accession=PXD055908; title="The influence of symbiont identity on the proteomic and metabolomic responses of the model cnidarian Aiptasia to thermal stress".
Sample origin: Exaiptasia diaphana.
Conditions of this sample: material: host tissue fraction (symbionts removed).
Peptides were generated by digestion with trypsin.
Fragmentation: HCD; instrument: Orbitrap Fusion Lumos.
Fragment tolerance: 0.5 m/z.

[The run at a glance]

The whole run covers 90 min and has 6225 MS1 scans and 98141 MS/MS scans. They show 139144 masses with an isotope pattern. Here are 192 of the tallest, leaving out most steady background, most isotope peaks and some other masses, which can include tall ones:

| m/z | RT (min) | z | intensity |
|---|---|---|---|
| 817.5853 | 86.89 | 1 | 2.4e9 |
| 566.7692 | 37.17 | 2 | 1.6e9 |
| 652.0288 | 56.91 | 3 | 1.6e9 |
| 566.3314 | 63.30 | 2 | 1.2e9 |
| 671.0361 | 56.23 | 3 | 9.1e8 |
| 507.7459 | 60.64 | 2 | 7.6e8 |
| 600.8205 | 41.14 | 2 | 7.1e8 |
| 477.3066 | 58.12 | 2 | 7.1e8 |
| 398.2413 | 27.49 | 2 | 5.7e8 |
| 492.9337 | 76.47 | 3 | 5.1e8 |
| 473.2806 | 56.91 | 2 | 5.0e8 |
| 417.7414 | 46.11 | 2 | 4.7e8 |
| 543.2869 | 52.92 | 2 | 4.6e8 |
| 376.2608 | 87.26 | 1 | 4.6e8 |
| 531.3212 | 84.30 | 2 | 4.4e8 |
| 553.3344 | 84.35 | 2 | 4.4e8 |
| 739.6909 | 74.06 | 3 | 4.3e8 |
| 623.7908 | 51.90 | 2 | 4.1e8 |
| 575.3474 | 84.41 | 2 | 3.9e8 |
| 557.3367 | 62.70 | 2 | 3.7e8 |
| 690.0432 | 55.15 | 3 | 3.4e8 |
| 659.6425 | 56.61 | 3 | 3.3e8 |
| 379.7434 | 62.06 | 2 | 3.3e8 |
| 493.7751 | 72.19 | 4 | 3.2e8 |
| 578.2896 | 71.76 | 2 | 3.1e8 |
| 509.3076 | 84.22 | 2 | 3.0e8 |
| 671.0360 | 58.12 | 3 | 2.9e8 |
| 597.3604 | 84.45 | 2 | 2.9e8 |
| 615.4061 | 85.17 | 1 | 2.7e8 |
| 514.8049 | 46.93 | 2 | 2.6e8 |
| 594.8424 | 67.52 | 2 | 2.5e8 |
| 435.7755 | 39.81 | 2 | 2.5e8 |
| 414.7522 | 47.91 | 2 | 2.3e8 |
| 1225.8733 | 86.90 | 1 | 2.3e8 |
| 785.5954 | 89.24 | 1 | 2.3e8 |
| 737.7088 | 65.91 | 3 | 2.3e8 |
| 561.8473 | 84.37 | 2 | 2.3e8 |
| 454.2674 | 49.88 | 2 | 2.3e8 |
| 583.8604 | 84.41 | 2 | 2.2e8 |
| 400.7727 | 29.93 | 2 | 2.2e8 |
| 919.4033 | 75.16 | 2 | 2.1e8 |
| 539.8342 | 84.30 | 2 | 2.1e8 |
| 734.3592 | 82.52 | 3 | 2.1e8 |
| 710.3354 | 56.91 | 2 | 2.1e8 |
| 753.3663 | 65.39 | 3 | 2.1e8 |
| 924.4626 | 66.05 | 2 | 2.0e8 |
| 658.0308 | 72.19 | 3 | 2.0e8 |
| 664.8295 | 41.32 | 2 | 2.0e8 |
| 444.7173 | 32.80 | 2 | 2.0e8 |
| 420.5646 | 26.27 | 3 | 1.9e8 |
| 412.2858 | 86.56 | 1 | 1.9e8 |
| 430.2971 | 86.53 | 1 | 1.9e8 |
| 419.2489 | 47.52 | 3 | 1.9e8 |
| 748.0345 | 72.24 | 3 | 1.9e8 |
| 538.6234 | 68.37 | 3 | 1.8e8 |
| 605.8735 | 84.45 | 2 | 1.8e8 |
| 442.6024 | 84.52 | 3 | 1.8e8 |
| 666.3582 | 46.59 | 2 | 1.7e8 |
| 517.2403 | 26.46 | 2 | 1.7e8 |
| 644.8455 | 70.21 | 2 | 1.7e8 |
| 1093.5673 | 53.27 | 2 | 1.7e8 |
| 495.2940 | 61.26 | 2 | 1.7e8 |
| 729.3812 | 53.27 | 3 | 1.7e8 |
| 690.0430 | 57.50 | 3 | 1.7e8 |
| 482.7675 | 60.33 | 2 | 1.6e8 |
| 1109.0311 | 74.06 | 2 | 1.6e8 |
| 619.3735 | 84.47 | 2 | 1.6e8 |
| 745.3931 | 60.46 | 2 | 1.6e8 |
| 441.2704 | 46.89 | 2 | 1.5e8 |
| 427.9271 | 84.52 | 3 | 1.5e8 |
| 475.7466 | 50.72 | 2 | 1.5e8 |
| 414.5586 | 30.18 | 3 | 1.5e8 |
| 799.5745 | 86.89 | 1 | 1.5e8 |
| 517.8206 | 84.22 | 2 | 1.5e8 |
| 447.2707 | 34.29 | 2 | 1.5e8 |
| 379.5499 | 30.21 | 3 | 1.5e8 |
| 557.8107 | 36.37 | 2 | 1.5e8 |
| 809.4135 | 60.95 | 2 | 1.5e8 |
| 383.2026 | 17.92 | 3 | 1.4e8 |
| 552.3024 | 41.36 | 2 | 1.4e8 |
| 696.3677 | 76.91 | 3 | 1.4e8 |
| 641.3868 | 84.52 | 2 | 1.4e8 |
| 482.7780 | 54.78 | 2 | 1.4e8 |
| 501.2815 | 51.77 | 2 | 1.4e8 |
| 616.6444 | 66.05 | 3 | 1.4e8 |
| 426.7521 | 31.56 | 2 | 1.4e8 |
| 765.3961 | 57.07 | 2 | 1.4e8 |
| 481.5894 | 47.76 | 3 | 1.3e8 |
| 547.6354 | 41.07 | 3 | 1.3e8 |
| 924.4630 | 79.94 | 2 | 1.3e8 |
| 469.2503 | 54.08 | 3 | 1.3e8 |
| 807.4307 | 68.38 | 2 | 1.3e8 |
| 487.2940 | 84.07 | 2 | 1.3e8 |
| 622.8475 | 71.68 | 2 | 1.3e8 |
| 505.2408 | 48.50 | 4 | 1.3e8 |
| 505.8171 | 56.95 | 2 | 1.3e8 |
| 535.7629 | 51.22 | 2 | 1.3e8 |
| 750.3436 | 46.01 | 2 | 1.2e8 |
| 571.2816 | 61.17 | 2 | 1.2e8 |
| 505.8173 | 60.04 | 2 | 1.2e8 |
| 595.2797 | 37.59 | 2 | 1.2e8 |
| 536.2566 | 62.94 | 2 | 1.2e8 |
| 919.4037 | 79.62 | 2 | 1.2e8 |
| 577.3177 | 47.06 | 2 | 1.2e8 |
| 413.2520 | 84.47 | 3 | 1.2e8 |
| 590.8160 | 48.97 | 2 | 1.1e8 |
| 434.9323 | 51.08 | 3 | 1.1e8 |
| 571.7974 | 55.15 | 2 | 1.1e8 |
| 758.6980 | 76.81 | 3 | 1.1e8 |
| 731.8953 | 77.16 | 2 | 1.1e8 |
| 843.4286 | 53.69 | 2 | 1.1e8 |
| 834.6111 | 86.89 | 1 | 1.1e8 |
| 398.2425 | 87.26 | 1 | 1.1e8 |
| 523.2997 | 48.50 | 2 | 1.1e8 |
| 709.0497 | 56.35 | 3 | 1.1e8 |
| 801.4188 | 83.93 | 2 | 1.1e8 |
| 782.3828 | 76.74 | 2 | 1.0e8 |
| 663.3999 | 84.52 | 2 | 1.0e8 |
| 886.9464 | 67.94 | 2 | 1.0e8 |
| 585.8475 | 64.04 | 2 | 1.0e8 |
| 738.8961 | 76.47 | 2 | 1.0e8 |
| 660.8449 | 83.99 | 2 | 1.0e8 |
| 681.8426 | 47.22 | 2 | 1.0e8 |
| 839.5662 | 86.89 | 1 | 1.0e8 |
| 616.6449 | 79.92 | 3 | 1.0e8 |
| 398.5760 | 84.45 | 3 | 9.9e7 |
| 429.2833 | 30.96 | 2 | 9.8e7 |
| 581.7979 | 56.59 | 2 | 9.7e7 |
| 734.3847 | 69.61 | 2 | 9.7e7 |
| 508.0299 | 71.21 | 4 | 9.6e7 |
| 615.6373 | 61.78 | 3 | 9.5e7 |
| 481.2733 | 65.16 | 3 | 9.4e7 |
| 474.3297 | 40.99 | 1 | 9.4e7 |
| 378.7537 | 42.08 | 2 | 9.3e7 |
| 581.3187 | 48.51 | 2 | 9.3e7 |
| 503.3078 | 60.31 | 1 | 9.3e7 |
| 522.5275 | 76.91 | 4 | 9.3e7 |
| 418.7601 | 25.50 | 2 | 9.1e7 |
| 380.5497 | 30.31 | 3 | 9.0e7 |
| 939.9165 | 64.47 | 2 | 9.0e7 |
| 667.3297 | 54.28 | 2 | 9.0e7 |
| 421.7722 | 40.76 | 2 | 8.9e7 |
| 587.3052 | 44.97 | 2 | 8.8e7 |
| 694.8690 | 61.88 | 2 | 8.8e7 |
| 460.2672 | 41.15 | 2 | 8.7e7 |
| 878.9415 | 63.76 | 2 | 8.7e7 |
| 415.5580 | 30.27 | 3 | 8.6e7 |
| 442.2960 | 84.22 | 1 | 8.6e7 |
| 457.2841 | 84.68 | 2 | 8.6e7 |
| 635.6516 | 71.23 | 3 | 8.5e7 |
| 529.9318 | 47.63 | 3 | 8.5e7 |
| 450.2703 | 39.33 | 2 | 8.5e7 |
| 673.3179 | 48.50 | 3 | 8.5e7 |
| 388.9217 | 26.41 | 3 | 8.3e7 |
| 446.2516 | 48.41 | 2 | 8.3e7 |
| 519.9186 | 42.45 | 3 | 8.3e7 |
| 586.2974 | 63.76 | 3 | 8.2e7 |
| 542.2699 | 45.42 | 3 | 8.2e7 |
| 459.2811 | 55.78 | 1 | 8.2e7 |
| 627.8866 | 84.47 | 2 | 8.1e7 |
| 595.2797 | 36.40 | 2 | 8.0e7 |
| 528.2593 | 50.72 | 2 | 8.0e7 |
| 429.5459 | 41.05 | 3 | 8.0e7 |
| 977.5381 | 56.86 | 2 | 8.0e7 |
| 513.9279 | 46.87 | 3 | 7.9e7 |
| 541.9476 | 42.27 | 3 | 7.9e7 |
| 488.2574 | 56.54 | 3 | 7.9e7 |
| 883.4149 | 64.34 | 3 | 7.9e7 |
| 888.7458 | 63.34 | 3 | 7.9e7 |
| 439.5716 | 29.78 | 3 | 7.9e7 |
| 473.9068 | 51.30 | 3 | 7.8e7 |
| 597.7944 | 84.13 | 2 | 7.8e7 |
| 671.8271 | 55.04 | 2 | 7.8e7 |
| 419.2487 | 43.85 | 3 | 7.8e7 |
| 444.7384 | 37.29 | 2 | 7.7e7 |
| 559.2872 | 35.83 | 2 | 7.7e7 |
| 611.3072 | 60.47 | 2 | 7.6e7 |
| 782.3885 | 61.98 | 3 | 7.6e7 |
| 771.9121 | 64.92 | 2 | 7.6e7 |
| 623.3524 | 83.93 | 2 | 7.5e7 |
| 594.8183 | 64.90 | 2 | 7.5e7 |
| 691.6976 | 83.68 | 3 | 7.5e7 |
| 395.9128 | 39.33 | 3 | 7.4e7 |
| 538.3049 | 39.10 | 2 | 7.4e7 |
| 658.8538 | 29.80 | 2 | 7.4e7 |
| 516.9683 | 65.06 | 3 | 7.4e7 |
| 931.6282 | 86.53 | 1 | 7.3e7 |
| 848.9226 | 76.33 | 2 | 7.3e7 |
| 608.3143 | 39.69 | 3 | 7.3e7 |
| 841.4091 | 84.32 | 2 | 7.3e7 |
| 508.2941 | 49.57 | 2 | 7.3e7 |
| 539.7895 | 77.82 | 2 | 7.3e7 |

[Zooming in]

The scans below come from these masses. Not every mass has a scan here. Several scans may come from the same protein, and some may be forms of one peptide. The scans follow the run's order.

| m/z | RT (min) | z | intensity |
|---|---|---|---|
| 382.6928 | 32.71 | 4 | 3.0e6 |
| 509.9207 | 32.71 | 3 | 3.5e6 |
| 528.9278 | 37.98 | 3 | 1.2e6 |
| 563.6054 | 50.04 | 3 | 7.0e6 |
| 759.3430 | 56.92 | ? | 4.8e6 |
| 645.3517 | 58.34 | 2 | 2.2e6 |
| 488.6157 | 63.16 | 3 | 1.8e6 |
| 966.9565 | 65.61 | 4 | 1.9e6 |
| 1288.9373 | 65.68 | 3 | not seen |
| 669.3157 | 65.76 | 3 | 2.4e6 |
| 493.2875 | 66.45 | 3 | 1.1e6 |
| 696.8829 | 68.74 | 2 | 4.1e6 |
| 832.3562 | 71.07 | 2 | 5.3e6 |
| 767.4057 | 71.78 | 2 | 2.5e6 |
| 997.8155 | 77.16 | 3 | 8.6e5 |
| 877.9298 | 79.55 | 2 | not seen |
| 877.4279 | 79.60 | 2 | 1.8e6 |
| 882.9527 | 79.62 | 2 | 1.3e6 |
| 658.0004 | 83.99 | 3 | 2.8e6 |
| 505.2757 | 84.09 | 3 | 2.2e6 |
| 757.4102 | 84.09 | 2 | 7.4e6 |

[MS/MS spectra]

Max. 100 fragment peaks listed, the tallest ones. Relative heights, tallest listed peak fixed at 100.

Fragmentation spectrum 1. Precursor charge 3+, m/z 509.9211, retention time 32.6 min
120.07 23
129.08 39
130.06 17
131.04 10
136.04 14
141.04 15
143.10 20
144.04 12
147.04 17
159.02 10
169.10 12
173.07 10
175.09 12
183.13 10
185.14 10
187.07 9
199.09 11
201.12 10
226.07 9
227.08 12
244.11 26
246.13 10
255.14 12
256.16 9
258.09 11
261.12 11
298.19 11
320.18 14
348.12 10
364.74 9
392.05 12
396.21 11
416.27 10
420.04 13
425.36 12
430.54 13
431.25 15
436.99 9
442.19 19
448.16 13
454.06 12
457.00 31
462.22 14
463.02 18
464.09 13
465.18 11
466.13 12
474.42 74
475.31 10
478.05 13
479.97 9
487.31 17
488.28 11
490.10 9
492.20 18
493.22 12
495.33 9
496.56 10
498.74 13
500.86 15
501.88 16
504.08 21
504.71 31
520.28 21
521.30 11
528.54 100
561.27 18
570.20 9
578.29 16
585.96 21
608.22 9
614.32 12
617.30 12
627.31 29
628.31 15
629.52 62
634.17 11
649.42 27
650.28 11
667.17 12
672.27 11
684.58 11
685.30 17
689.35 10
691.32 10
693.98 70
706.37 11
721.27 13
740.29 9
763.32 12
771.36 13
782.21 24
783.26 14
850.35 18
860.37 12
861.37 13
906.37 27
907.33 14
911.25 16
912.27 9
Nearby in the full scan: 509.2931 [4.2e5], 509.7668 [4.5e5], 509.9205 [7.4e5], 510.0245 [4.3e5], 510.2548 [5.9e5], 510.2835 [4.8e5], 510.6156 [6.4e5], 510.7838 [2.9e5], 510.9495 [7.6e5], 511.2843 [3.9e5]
Explained peaks:
147.04	y1+ +K
261.12	y2+ +N
617.30	y5+ +LDK
861.37	y7+ +DE
504.71	y8++ +F
320.18	b2+ +YR
520.28	b4+ +EA
667.17	b5+ +F
782.21	b6+ +D
911.25	b7+ +E
570.20	b9++ +LD
691.32	b11++ +KN
129.08	y1-H2O+
431.25	y7++ or b3-H2O+
120.07	imm(F)
136.04	imm(Y)
783.26	b6+ isotope
912.27	b7+ isotope
Suggested sequence: YREAFDELDKNK, probability 99%

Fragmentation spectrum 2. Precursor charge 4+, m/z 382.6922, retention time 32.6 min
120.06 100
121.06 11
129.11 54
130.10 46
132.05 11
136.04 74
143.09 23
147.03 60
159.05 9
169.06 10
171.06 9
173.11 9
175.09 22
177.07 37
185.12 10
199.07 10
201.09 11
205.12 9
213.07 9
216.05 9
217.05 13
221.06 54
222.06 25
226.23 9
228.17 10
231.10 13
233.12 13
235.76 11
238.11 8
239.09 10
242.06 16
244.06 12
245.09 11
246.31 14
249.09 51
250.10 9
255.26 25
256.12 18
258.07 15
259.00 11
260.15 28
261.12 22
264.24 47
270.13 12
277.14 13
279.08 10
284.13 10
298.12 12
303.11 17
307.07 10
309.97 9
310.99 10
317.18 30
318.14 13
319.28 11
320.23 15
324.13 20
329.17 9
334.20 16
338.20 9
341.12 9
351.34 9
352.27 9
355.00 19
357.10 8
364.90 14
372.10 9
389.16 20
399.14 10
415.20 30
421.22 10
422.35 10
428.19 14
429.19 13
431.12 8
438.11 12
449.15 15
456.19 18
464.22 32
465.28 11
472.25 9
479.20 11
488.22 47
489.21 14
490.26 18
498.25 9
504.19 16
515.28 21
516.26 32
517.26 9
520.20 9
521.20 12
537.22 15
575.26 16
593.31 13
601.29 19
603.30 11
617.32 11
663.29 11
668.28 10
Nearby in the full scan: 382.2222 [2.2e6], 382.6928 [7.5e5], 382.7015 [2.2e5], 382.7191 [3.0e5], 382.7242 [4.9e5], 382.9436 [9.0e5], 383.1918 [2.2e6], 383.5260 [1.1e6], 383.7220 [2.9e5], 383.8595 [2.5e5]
The same neutral mass as scan 1, at another charge and at about the same time. Recurring here: scan 1's b2+, b4+, y1+ and y5+.
Explained peaks:
147.03	y1+ +K
389.16	y3+ +KN
504.19	y4+ +D
617.32	y5+ +L
320.23	b2+ +YR
449.15	b3+ +E
520.20	b4+ +A
129.11	y1-H2O+
431.12	y7++ or b3-H2O+
120.06	imm(F)
136.04	imm(Y)
Suggested sequence: YREAFDELDKNK, probability 99%

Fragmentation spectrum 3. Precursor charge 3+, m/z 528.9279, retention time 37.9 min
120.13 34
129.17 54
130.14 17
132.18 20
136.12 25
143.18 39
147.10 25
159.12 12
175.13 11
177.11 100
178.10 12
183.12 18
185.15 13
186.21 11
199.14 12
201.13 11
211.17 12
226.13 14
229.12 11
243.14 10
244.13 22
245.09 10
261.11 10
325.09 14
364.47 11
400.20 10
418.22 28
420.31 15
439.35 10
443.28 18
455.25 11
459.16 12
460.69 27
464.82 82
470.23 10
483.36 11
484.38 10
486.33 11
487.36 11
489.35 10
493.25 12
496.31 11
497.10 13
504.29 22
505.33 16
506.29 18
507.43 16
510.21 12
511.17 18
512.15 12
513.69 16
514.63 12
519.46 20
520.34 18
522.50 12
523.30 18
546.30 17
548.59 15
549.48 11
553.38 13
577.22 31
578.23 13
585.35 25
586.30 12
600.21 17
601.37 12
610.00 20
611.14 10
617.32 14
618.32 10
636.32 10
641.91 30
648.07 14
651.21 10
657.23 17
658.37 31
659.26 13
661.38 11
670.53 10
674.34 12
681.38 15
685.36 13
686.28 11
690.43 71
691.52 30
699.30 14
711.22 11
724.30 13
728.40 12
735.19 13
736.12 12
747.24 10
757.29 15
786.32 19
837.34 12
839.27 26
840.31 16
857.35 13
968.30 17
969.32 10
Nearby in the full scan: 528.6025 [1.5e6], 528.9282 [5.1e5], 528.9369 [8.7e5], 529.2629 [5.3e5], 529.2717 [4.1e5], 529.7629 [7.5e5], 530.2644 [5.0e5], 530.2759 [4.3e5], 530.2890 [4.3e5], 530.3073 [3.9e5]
Explained peaks:
147.10	y1+ +K
261.11	y2+ +N
504.29	y4+ +DK
617.32	y5+ +L
506.29	b3+ +YRE(cam)
577.22	b4+ +A
724.30	b5+ +F
839.27	b6+ +D
420.31	b6++
968.30	b7+ +E
129.17	y1-H2O+
243.14	y2-H2O+
120.13	imm(F)
578.23	b4+ isotope
840.31	b6+ isotope
969.32	b7+ isotope
Suggested sequence: YRE(cam)AFDELDKNK, probability 45%; or (cam)-YREAFDELDKNK, probability 25%; or anything else, probability 30%

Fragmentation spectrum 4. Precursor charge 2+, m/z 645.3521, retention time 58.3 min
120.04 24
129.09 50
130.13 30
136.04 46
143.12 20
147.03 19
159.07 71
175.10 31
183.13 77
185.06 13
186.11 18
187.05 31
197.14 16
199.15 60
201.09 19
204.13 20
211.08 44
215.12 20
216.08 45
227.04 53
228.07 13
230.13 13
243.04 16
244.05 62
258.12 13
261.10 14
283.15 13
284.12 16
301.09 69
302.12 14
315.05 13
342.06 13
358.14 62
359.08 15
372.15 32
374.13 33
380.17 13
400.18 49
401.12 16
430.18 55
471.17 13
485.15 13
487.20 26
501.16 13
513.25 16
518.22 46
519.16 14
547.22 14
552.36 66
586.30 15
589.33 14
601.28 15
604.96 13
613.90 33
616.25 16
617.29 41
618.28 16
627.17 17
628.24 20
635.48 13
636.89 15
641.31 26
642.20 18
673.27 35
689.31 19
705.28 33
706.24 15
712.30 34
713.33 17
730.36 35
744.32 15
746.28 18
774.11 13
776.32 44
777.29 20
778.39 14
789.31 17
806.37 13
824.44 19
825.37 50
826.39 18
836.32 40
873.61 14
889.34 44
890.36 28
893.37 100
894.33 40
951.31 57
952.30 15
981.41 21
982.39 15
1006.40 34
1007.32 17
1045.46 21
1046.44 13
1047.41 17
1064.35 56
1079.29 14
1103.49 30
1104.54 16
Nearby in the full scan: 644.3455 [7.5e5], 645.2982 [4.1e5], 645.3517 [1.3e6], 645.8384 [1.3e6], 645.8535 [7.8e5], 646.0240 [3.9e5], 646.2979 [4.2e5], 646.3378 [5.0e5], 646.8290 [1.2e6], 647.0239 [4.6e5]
Explained peaks:
147.03	y1+ +K
244.05	y2+ +P
372.15	y3+ +K
501.16	y4+ +E
1006.40	y8+
1103.49	y9+ +P
552.36	y9++
187.05	b1+ +(cam)-E
284.12	b2+ +P
789.31	b6+
129.09	y1-H2O+
159.07	a1+
120.04	imm(F)
1007.32	y8+ isotope
1104.54	y9+ isotope
Suggested sequence: (cam)-EPKVMFEKPK, probability 25%; or E(cam)PKVMFEKPK, probability 15%; or anything else, probability 60%

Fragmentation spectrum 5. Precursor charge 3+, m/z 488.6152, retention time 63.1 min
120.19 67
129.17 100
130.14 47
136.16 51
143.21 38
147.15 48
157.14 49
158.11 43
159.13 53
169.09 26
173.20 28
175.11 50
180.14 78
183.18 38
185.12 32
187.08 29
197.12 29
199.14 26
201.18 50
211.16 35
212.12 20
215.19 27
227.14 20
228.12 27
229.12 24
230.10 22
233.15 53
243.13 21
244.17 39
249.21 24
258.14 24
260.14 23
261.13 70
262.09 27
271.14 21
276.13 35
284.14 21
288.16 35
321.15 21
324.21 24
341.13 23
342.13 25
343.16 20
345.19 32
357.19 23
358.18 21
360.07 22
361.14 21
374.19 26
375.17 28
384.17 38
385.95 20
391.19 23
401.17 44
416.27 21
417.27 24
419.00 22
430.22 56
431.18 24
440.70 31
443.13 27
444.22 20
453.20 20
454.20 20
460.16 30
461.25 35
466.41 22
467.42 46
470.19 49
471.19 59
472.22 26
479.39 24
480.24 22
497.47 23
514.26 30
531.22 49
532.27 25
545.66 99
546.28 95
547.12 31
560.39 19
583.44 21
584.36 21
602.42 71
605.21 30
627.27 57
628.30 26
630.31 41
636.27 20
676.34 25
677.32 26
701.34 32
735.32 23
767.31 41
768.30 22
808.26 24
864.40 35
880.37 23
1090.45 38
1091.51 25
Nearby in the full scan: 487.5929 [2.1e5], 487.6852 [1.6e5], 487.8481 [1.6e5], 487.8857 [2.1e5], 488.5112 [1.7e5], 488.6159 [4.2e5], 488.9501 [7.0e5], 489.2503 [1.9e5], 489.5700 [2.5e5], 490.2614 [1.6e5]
Explained peaks:
147.15	y1+ +K
276.13	y2+ +E
430.22	y4+ +PG
531.22	y5+ +T
630.31	y6+ +V
767.31	y7+ +H
384.17	y7++
880.37	y8+ +L
440.70	y8++
497.47	y9++ +L
1090.45	y10+ +P
545.66	y10++
602.42	y11++ +I
676.34	y12++ +M(ox)
261.13	b2+ +IM(ox)
374.19	b3+ +I
471.19	b4+ +P
584.36	b5+ +L
467.42	b8++ +LHV
258.14	y2-H2O+
514.26	y5-NH3+
243.13	b2-H2O+
453.20	b4-H2O+
233.15	a2+
768.30	y7+ isotope
1091.51	y10+ isotope
Suggested sequence: IM(ox)IPLLHVTPGEK, probability 99%

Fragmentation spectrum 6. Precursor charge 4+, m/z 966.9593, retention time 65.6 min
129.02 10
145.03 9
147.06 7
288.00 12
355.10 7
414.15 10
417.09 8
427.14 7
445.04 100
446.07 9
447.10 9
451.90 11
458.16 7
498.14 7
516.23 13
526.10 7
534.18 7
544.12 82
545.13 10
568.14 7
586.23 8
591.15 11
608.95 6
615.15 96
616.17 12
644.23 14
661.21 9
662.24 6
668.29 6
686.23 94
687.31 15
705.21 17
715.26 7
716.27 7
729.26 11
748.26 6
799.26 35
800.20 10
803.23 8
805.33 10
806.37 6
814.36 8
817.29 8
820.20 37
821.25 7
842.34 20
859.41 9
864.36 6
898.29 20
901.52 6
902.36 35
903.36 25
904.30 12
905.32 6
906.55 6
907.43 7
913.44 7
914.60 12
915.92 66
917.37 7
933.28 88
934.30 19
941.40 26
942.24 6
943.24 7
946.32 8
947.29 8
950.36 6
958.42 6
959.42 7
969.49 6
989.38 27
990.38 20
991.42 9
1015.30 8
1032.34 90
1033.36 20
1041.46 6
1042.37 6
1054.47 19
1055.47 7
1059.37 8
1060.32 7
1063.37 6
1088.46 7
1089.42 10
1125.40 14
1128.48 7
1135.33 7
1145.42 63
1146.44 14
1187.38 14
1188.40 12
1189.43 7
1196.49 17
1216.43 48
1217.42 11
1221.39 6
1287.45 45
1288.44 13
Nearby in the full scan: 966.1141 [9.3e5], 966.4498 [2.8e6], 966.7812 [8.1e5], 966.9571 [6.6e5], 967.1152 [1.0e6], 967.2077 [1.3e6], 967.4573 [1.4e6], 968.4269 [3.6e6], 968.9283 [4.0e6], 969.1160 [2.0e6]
Explained peaks:
147.06	y1+ +K
661.21	y7+
748.26	y8+ +S
805.33	y9+ +G
902.36	y10+ +P
451.90	y10++
989.38	y11+ +S
1088.46	y12+ +V
933.28	y19++
859.41	b9+
946.32	b10+ +S
1059.37	b11+ +L
1187.38	b12+ +Q
686.23	b14++ +PS
915.92	b19++
129.02	y1-H2O+
414.15	y4-H2O+
644.23	y7-NH3+
842.34	b9-NH3+
806.37	y9+ isotope
903.36	y10+ isotope
990.38	y11+ isotope
1188.40	b12+ isotope
Suggested sequence: AKDATEDAGSLQPSTTEGAAVVEC(cam)TATDVSPGSTAGDVAK, probability 90%

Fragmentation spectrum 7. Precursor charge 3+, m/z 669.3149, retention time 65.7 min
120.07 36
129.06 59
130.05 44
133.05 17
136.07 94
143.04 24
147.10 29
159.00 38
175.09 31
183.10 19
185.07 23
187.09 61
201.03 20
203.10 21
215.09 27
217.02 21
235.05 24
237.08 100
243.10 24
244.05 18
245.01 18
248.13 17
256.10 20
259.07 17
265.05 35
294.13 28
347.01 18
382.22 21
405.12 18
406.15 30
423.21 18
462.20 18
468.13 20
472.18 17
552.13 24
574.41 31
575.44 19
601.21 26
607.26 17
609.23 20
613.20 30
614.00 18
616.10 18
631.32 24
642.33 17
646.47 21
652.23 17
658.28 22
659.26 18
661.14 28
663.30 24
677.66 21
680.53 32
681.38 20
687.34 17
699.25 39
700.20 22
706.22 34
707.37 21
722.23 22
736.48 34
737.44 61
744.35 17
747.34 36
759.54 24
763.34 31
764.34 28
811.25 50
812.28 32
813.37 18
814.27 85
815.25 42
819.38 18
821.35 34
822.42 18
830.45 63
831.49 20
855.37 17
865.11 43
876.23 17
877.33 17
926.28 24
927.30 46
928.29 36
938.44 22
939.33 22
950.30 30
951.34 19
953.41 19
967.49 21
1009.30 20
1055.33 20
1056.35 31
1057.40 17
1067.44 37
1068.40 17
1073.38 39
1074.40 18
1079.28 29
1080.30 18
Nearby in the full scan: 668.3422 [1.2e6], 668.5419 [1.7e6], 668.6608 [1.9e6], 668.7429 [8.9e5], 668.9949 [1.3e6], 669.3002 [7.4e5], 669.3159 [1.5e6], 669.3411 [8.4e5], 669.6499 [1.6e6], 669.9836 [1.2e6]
Explained peaks:
147.10	y1+ +K
294.13	y2+ +F
423.21	y3+ +E
552.13	y4+ +E
699.25	y5+ +F
814.27	y6+ +D
927.30	y7+ +I
1056.35	y8+ +E
215.09	b2+ +TL
472.18	b4+ +KE
601.21	b5+ +E
821.35	b7+ +YG
950.30	b8+ +E
1079.28	b9+ +E
129.06	y1-H2O+
405.12	y3-H2O+
406.15	y3-NH3+
187.09	a2+
120.07	imm(F)
136.07	imm(Y)
700.20	y5+ isotope
815.25	y6+ isotope
822.42	b7+ isotope
951.34	b8+ isotope
1057.40	y8+ isotope
1080.30	b9+ isotope
Suggested sequence: TLKEEYGEEIDFEEFK, probability 99%

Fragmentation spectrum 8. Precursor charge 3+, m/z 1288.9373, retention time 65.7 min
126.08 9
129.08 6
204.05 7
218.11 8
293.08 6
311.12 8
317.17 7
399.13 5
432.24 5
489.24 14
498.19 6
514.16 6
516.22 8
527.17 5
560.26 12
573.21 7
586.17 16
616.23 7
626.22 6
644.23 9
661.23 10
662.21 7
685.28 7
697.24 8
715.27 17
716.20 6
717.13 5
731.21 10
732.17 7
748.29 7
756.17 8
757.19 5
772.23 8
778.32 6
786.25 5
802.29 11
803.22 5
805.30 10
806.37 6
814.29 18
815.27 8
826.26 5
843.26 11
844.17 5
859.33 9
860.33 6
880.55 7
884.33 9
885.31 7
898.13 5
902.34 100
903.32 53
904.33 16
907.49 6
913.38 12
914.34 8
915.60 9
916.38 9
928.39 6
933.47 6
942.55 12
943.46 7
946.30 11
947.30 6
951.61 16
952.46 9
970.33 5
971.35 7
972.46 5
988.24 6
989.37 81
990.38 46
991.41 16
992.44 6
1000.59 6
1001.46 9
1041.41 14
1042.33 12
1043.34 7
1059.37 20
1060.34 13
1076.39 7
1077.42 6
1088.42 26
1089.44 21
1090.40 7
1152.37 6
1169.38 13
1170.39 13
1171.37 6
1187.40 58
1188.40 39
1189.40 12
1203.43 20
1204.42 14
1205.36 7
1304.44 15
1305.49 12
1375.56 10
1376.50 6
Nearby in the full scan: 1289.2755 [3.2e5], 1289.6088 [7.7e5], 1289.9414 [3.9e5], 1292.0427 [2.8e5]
The same neutral mass as scan 6, in a different charge state and at about the same time. Shared peaks include that scan's b11+, b12+, y7+, y8+, y9+, y10+, y11+ and y12+.
Explained peaks:
218.11	y2+ +AK
317.17	y3+ +V
432.24	y4+ +D
489.24	y5+ +G
560.26	y6+ +A
661.23	y7+ +T
748.29	y8+ +S
805.30	y9+ +G
902.34	y10+ +P
989.37	y11+ +S
1088.42	y12+ +V
1203.43	y13+ +D
1304.44	y14+ +T
1375.56	y15+ +A
616.23	b6+
731.21	b7+ +D
802.29	b8+ +A
859.33	b9+ +G
946.30	b10+ +S
1059.37	b11+ +L
1187.40	b12+ +Q
951.61	b20++
1001.46	b21++ +V
129.08	y1-H2O+
644.23	y7-NH3+
884.33	y10-H2O+
971.35	y11-H2O+
1169.38	b12-H2O+
942.55	b20-H2O++
1041.41	b11-H2O+ or b22-H2O++
803.22	b8+ isotope
806.37	y9+ isotope
860.33	b9+ isotope
903.32	y10+ isotope
947.30	b10+ isotope
972.46	y11-H2O+ isotope
990.38	y11+ isotope
1060.34	b11+ isotope
1089.44	y12+ isotope
1188.40	b12+ isotope
1204.42	y13+ isotope
1305.49	y14+ isotope
1376.50	y15+ isotope
Suggested sequence: AKDATEDAGSLQPSTTEGAAVVEC(cam)TATDVSPGSTAGDVAK, probability 99%

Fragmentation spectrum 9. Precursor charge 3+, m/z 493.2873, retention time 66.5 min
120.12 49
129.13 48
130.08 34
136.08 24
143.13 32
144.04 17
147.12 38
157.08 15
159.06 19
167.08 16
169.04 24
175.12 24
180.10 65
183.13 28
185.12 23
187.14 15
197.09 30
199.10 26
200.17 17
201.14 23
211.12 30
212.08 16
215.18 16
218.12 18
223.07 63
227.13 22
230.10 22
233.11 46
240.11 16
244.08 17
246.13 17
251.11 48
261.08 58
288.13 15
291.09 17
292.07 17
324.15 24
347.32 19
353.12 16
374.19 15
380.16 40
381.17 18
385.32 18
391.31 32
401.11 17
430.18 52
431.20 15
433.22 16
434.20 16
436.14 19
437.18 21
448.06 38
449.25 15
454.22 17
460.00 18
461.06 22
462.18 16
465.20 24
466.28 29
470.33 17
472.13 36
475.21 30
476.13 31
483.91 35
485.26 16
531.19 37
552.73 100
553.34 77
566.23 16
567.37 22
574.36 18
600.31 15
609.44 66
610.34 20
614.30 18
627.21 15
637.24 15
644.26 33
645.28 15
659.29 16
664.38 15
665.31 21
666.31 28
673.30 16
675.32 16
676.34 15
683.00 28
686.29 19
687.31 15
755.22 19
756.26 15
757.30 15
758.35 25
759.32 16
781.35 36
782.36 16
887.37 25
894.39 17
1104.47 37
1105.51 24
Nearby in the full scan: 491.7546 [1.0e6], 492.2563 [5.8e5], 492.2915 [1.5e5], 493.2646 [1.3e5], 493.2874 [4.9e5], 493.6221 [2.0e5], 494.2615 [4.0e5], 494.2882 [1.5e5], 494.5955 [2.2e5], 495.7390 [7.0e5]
Explained peaks:
147.12	y1+ +K
167.08	y3++ +GE
430.18	y4+ +P
531.19	y5+ +T
644.26	y6+ +I
781.35	y7+ +H
391.31	y7++
894.39	y8+ +L
448.06	y8++
1104.47	y10+ +PL
552.73	y10++
609.44	y11++ +I
683.00	y12++ +M(ox)
261.08	b2+ +IM(ox)
374.19	b3+ +I
666.31	b12++
129.13	y1-H2O+
566.23	b5-H2O+
233.11	a2+
431.20	y4+ isotope
645.28	y6+ isotope
782.36	y7+ isotope
1105.51	y10+ isotope
Suggested sequence: IM(ox)IPLLHITPGEK, probability 99%

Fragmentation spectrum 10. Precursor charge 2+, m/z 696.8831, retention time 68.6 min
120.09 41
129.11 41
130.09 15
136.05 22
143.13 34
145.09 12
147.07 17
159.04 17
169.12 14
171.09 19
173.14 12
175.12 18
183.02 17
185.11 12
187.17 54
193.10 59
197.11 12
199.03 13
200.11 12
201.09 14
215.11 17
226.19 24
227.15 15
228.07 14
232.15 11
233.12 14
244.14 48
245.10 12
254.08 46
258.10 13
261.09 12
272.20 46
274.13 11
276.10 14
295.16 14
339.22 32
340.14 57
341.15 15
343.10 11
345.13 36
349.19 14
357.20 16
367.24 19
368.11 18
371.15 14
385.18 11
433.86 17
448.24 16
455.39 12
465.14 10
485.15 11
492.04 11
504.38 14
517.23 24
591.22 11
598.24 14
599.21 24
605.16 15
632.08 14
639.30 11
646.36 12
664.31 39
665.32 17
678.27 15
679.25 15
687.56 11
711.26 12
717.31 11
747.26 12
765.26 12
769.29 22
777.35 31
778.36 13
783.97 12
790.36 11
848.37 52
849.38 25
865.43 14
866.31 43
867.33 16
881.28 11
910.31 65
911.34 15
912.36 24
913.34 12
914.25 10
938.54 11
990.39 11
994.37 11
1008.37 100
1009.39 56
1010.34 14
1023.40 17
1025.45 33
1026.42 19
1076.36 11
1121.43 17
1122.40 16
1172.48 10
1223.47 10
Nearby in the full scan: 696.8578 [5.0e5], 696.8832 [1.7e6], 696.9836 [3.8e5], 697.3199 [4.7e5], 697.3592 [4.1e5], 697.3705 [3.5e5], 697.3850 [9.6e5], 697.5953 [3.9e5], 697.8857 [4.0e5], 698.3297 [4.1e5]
Explained peaks:
147.07	y1+ +K
345.13	y3+ +TP
517.23	y5+ +TA
664.31	y6+ +F
777.35	y7+ +I
848.37	y8+ +A
1008.37	y9+ +C(cam)
171.09	b2+ +LG
272.20	b3+ +T
385.18	b4+ +I
129.11	y1-H2O+
254.08	b3-H2O+
367.24	b4-H2O+
598.24	b6-H2O+
143.13	a2+
357.20	a4+
244.14	y2+ or a3+
120.09	imm(F)
665.32	y6+ isotope
778.36	y7+ isotope
849.38	y8+ isotope
1009.39	y9+ isotope
Suggested sequence: LGTIC(cam)AIFTATPK, probability 99%

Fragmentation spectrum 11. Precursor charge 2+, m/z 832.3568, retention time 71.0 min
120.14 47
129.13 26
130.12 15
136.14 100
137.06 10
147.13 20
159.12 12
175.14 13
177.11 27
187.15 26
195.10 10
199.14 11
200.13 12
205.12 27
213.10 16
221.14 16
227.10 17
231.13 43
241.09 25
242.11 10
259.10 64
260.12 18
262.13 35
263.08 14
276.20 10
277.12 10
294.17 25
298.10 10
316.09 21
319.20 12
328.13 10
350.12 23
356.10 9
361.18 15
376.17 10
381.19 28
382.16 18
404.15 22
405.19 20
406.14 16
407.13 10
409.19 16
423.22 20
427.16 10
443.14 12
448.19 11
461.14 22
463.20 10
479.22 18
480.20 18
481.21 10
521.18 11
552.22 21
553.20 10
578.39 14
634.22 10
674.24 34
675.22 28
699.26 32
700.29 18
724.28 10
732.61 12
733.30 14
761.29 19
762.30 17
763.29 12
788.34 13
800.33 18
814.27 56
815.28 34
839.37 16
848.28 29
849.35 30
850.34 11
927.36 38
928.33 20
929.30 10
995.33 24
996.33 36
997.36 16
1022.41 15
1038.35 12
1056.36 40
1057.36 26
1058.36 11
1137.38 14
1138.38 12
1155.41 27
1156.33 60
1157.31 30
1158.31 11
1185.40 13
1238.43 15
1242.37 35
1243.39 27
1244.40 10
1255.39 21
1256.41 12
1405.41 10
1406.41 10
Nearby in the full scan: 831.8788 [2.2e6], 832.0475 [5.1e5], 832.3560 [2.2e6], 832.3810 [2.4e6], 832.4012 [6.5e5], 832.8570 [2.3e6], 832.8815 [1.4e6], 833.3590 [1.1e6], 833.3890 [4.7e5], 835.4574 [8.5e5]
Against scan 7, this peptide measures about 342.22 Da lighter. Shared peaks include scan 7's y1+, y2+, y3+, y4+, y5+, y6+, y7+ and y8+. Shifted by that mass: that scan's b5+ to 259.10 (b2+ here), b7+ to 479.22 (b4+ here).
Explained peaks:
147.13	y1+ +K
294.17	y2+ +F
423.22	y3+ +E
552.22	y4+ +E
699.26	y5+ +F
814.27	y6+ +D
927.36	y7+ +I
1056.36	y8+ +E
1185.40	y9+ +E
1242.37	y10+ +G
1405.41	y11+ +Y
259.10	b2+ +EE
479.22	b4+ +YG
277.12	y2-NH3+
241.09	b2-H2O+
404.15	b3-H2O+
461.14	b4-H2O+
231.13	a2+
120.14	imm(F)
136.14	imm(Y)
553.20	y4+ isotope
700.29	y5+ isotope
815.28	y6+ isotope
928.33	y7+ isotope
1057.36	y8+ isotope
1243.39	y10+ isotope
1406.41	y11+ isotope
Suggested sequence: EEYGEEIDFEEFK, probability 99%

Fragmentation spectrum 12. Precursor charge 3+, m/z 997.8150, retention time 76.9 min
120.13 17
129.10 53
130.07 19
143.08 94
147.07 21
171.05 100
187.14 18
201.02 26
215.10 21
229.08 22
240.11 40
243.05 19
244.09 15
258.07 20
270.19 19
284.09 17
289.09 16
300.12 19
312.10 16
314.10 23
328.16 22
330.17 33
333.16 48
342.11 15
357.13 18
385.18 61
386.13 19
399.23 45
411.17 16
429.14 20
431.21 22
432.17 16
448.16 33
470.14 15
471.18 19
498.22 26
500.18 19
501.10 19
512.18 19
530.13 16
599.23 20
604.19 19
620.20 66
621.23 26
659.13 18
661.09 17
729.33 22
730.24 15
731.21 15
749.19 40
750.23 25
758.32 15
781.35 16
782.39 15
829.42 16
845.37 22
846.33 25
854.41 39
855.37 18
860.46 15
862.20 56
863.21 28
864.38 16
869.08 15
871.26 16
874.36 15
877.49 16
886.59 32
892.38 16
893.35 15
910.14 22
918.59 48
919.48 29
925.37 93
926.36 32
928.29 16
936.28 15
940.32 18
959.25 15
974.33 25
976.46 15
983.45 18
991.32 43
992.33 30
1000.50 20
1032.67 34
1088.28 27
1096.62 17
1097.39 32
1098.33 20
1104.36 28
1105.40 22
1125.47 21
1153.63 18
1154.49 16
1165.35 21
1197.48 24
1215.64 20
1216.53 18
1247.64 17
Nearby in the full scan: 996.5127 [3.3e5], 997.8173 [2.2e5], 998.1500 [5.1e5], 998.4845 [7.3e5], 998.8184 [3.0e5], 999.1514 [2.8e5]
Explained peaks:
147.07	y1+ +K
333.16	y3+ +GE
448.16	y4+ +D
620.20	y6+ +GD
749.19	y7+ +E
862.20	y8+ +L
991.32	y9+ +E
1104.36	y10+ +L
854.41	y15++
918.59	y16++ +K
1032.67	y18++ +VE
1097.39	y19++ +E
1153.63	y20++ +L
1197.48	y21++ +S
1247.64	y22++ +T
171.05	b2+ +AV
270.19	b3+ +V
385.18	b4+ +D
498.22	b5+ +L
599.23	b6+ +T
129.10	y1-H2O+
258.07	y2-H2O+
781.35	b8-H2O+
143.08	a2+
357.13	a4+
386.13	b4+ isotope
621.23	y6+ isotope
750.23	y7+ isotope
863.21	y8+ isotope
992.33	y9+ isotope
1105.40	y10+ isotope
Suggested sequence: AVVDLTSLEVEKPTEM(ox)ELELEGDDGEK, probability 99%

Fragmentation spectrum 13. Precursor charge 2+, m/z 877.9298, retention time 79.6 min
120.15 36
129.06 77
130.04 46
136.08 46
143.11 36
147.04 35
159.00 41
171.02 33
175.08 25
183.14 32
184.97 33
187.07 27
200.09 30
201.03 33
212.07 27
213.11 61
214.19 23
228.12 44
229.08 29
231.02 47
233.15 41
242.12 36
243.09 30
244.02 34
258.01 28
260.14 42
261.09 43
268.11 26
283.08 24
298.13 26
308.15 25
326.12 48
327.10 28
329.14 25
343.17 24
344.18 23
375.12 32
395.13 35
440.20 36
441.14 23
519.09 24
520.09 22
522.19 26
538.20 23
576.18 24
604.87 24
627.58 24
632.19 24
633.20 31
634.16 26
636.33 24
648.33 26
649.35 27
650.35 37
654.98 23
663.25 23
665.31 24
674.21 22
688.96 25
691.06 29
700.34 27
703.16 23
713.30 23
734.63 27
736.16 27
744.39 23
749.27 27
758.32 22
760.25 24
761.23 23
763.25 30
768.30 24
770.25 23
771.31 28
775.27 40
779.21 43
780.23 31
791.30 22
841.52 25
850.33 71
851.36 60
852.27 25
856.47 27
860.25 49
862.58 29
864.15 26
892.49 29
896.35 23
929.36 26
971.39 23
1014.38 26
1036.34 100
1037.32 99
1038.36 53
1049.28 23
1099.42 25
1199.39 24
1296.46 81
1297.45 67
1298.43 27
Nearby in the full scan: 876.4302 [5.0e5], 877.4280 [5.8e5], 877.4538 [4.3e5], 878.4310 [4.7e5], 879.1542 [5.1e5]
Explained peaks:
147.04	y1+ +K
260.14	y2+ +L
375.12	y3+ +D
522.19	y4+ +F
650.35	y5+ +Q
779.21	y6+ +E
850.33	y7+ +A
1036.34	y8+ +W
1199.39	y9+ +Y
1296.46	y10+ +P
231.02	b2+ +ET
129.06	y1-H2O+
242.12	y2-H2O+
632.19	y5-H2O+
326.12	b3-H2O+
440.20	b4-H2O+
538.20	b5-NH3+
700.34	b6-H2O+
120.15	imm(F)
136.08	imm(Y)
159.00	imm(W)
1297.45	y10+ isotope
Suggested sequence: ETLNPYWAEQFDLK selected as M+1, probability 99%

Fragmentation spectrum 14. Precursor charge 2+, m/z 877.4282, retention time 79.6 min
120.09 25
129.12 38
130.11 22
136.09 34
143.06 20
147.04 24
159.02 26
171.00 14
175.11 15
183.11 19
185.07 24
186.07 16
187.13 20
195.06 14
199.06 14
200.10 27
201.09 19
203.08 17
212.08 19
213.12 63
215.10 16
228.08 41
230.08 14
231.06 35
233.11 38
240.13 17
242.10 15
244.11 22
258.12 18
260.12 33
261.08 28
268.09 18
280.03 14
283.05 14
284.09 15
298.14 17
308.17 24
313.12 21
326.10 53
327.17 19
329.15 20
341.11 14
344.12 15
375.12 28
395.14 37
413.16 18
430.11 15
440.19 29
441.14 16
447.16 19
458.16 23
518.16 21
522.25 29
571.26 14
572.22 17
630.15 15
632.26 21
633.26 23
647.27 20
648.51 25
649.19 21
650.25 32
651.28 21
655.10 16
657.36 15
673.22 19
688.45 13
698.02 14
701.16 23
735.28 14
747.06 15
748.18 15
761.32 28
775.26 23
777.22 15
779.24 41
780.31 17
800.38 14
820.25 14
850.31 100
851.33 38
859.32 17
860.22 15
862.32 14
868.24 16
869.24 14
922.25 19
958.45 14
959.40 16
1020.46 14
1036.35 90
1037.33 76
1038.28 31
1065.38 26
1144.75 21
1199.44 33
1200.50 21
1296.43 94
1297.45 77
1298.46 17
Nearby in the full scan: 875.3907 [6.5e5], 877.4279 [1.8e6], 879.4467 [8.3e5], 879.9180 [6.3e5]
Explained peaks:
147.04	y1+ +K
260.12	y2+ +L
375.12	y3+ +D
522.25	y4+ +F
650.25	y5+ +Q
779.24	y6+ +E
850.31	y7+ +A
1036.35	y8+ +W
1199.44	y9+ +Y
1296.43	y10+ +P
231.06	b2+ +ET
344.12	b3+ +L
458.16	b4+ +N
242.10	y2-H2O+
632.26	y5-H2O+
633.26	y5-NH3+
761.32	y6-H2O+
326.10	b3-H2O+
440.19	b4-H2O+
701.16	b6-NH3+
203.08	a2+
430.11	a4+
868.24	precursor-H2O++
120.09	imm(F)
136.09	imm(Y)
159.02	imm(W)
780.31	y6+ isotope
851.33	y7+ isotope
1200.50	y9+ isotope
1297.45	y10+ isotope
Suggested sequence: ETLNPYWAEQFDLK, probability 99%

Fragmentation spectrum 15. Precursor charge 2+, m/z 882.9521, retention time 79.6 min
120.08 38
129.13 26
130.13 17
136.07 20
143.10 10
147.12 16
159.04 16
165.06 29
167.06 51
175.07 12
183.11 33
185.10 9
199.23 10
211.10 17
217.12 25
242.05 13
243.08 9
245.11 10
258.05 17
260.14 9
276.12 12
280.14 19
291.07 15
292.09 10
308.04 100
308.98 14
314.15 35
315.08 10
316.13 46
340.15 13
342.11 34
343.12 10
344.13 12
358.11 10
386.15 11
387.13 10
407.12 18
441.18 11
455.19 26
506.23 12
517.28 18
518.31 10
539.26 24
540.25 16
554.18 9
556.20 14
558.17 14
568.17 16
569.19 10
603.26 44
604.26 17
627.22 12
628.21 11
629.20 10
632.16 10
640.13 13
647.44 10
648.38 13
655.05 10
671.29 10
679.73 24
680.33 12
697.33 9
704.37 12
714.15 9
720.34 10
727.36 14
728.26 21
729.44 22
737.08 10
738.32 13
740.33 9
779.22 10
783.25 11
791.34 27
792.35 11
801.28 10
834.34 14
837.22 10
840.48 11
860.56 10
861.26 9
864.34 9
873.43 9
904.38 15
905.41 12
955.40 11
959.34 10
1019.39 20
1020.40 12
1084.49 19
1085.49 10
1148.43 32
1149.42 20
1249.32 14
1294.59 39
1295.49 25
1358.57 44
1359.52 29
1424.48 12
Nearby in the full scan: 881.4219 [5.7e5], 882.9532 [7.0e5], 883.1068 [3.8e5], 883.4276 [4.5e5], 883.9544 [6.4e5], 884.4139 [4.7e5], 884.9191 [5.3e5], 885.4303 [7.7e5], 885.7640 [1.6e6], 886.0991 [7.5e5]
Explained peaks:
147.12	y1+ +K
260.14	y2+ +L
506.23	y4+ +M(ox)V
603.26	y5+ +P
704.37	y6+ +T
791.34	y7+ +S
904.38	y8+ +I
1019.39	y9+ +D
1148.43	y10+ +E
1358.57	y12+ +PI
679.73	y12++
729.44	y13++ +V
308.04	b2+ +FC(cam)
407.12	b3+ +V
861.26	b7+
242.05	y2-H2O+
342.11	y3-NH3+
728.26	b6-H2O+
604.26	y5+ isotope
792.35	y7+ isotope
1020.40	y9+ isotope
1149.42	y10+ isotope
1359.52	y12+ isotope
Suggested sequence: FC(cam)VPIEDISTPM(ox)VLK, probability 99%

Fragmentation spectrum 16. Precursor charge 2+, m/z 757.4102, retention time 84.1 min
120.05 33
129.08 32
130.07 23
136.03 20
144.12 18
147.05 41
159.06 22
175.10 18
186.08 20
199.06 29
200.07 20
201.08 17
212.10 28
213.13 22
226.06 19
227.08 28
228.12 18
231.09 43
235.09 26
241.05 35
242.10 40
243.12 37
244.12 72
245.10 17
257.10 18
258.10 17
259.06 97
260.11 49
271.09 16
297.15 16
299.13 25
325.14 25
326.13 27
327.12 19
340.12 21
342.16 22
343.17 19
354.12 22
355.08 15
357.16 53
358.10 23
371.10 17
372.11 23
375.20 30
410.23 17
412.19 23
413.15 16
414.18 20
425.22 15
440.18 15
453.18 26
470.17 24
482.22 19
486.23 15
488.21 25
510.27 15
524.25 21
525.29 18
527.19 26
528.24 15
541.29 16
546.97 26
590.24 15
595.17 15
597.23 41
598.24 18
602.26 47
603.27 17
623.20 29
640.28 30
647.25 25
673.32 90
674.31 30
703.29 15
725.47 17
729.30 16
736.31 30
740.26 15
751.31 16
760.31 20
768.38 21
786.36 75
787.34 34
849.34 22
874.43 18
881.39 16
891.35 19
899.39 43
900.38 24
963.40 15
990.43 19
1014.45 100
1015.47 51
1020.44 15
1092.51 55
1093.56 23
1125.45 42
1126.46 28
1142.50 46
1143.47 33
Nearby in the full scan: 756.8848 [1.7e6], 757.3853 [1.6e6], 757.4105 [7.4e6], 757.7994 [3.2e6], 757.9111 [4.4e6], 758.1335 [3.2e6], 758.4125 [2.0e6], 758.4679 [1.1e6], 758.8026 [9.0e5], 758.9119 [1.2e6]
Explained peaks:
147.05	y1+ +K
375.20	y3+ +DL
488.21	y4+ +L
602.26	y5+ +N
673.32	y6+ +A
786.36	y7+ +L
899.39	y8+ +L
1014.45	y9+ +D
1142.50	y10+ +Q
259.06	b2+ +EE
372.11	b3+ +I
129.08	y1-H2O+
242.10	y2-H2O+
470.17	y4-H2O+
768.38	y7-H2O+
241.05	b2-H2O+
354.12	b3-H2O+
482.22	b4-H2O+
597.23	b5-H2O+
231.09	a2+
603.27	y5+ isotope
674.31	y6+ isotope
787.34	y7+ isotope
900.38	y8+ isotope
1015.47	y9+ isotope
1143.47	y10+ isotope
Suggested sequence: EEIQDLLANLDLK, probability 99%

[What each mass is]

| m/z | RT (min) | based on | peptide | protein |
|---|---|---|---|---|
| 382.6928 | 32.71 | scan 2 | YREAFDELDKNK | EF-hand domain-containing protein (A0A913YRM7) |
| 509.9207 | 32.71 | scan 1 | YREAFDELDKNK | EF-hand domain-containing protein (A0A913YRM7) |
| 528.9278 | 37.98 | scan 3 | YRE(cam)AFDELDKNK (only a guess) | EF-hand domain-containing protein (A0A913YRM7), if the peptide is right |
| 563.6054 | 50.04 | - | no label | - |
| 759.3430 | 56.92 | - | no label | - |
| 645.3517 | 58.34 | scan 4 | (cam)-EPKVMFEKPK (only a guess) | C2 domain-containing protein (A0A913Y1W4), if the peptide is right |
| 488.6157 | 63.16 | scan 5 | IM(ox)IPLLHVTPGEK | C2 domain-containing protein (A0A913Y1W4) |
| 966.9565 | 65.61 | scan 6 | AKDATEDAGSLQPSTTEGAAVVEC(cam)TATDVSPGSTAGDVAK | C2 domain-containing protein (A0A913Y1W4) |
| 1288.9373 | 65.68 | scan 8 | AKDATEDAGSLQPSTTEGAAVVEC(cam)TATDVSPGSTAGDVAK | C2 domain-containing protein (A0A913Y1W4) |
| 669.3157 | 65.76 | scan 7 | TLKEEYGEEIDFEEFK | EF-hand domain-containing protein (A0A913YRM7) |
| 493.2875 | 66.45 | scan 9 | IM(ox)IPLLHITPGEK | a variant or close relative of C2 domain-containing protein (A0A913Y1W4) |
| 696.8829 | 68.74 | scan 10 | LGTIC(cam)AIFTATPK | C2 domain-containing protein (A0A913Y1W4) |
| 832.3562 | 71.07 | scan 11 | EEYGEEIDFEEFK | EF-hand domain-containing protein (A0A913YRM7) |
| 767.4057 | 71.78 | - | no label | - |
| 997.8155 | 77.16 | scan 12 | AVVDLTSLEVEKPTEM(ox)ELELEGDDGEK | C2 domain-containing protein (A0A913Y1W4) |
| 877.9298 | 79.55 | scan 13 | ETLNPYWAEQFDLK selected as M+1 | C2 domain-containing protein (A0A913Y1W4) |
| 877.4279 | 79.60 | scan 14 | ETLNPYWAEQFDLK | C2 domain-containing protein (A0A913Y1W4) |
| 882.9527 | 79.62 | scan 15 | FC(cam)VPIEDISTPM(ox)VLK | C2 domain-containing protein (A0A913Y1W4) |
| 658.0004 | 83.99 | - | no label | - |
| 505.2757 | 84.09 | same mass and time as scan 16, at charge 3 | EEIQDLLANLDLK | EF-hand domain-containing protein (A0A913YRM7) |
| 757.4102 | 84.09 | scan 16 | EEIQDLLANLDLK | EF-hand domain-containing protein (A0A913YRM7) |

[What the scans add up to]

- Scans 1, 2, 7, 11 and 16: 4 peptides of EF-hand domain-containing protein (A0A913YRM7). These scans cover residues 19-30, 37-49 and 57-72 of its 79 residues. Scan 3 may belong here too.
- Scans 5, 6, 8, 9, 10, 12, 13, 14 and 15: 7 peptides of C2 domain-containing protein (A0A913Y1W4) or of its close relatives. Scan 4 may belong here too.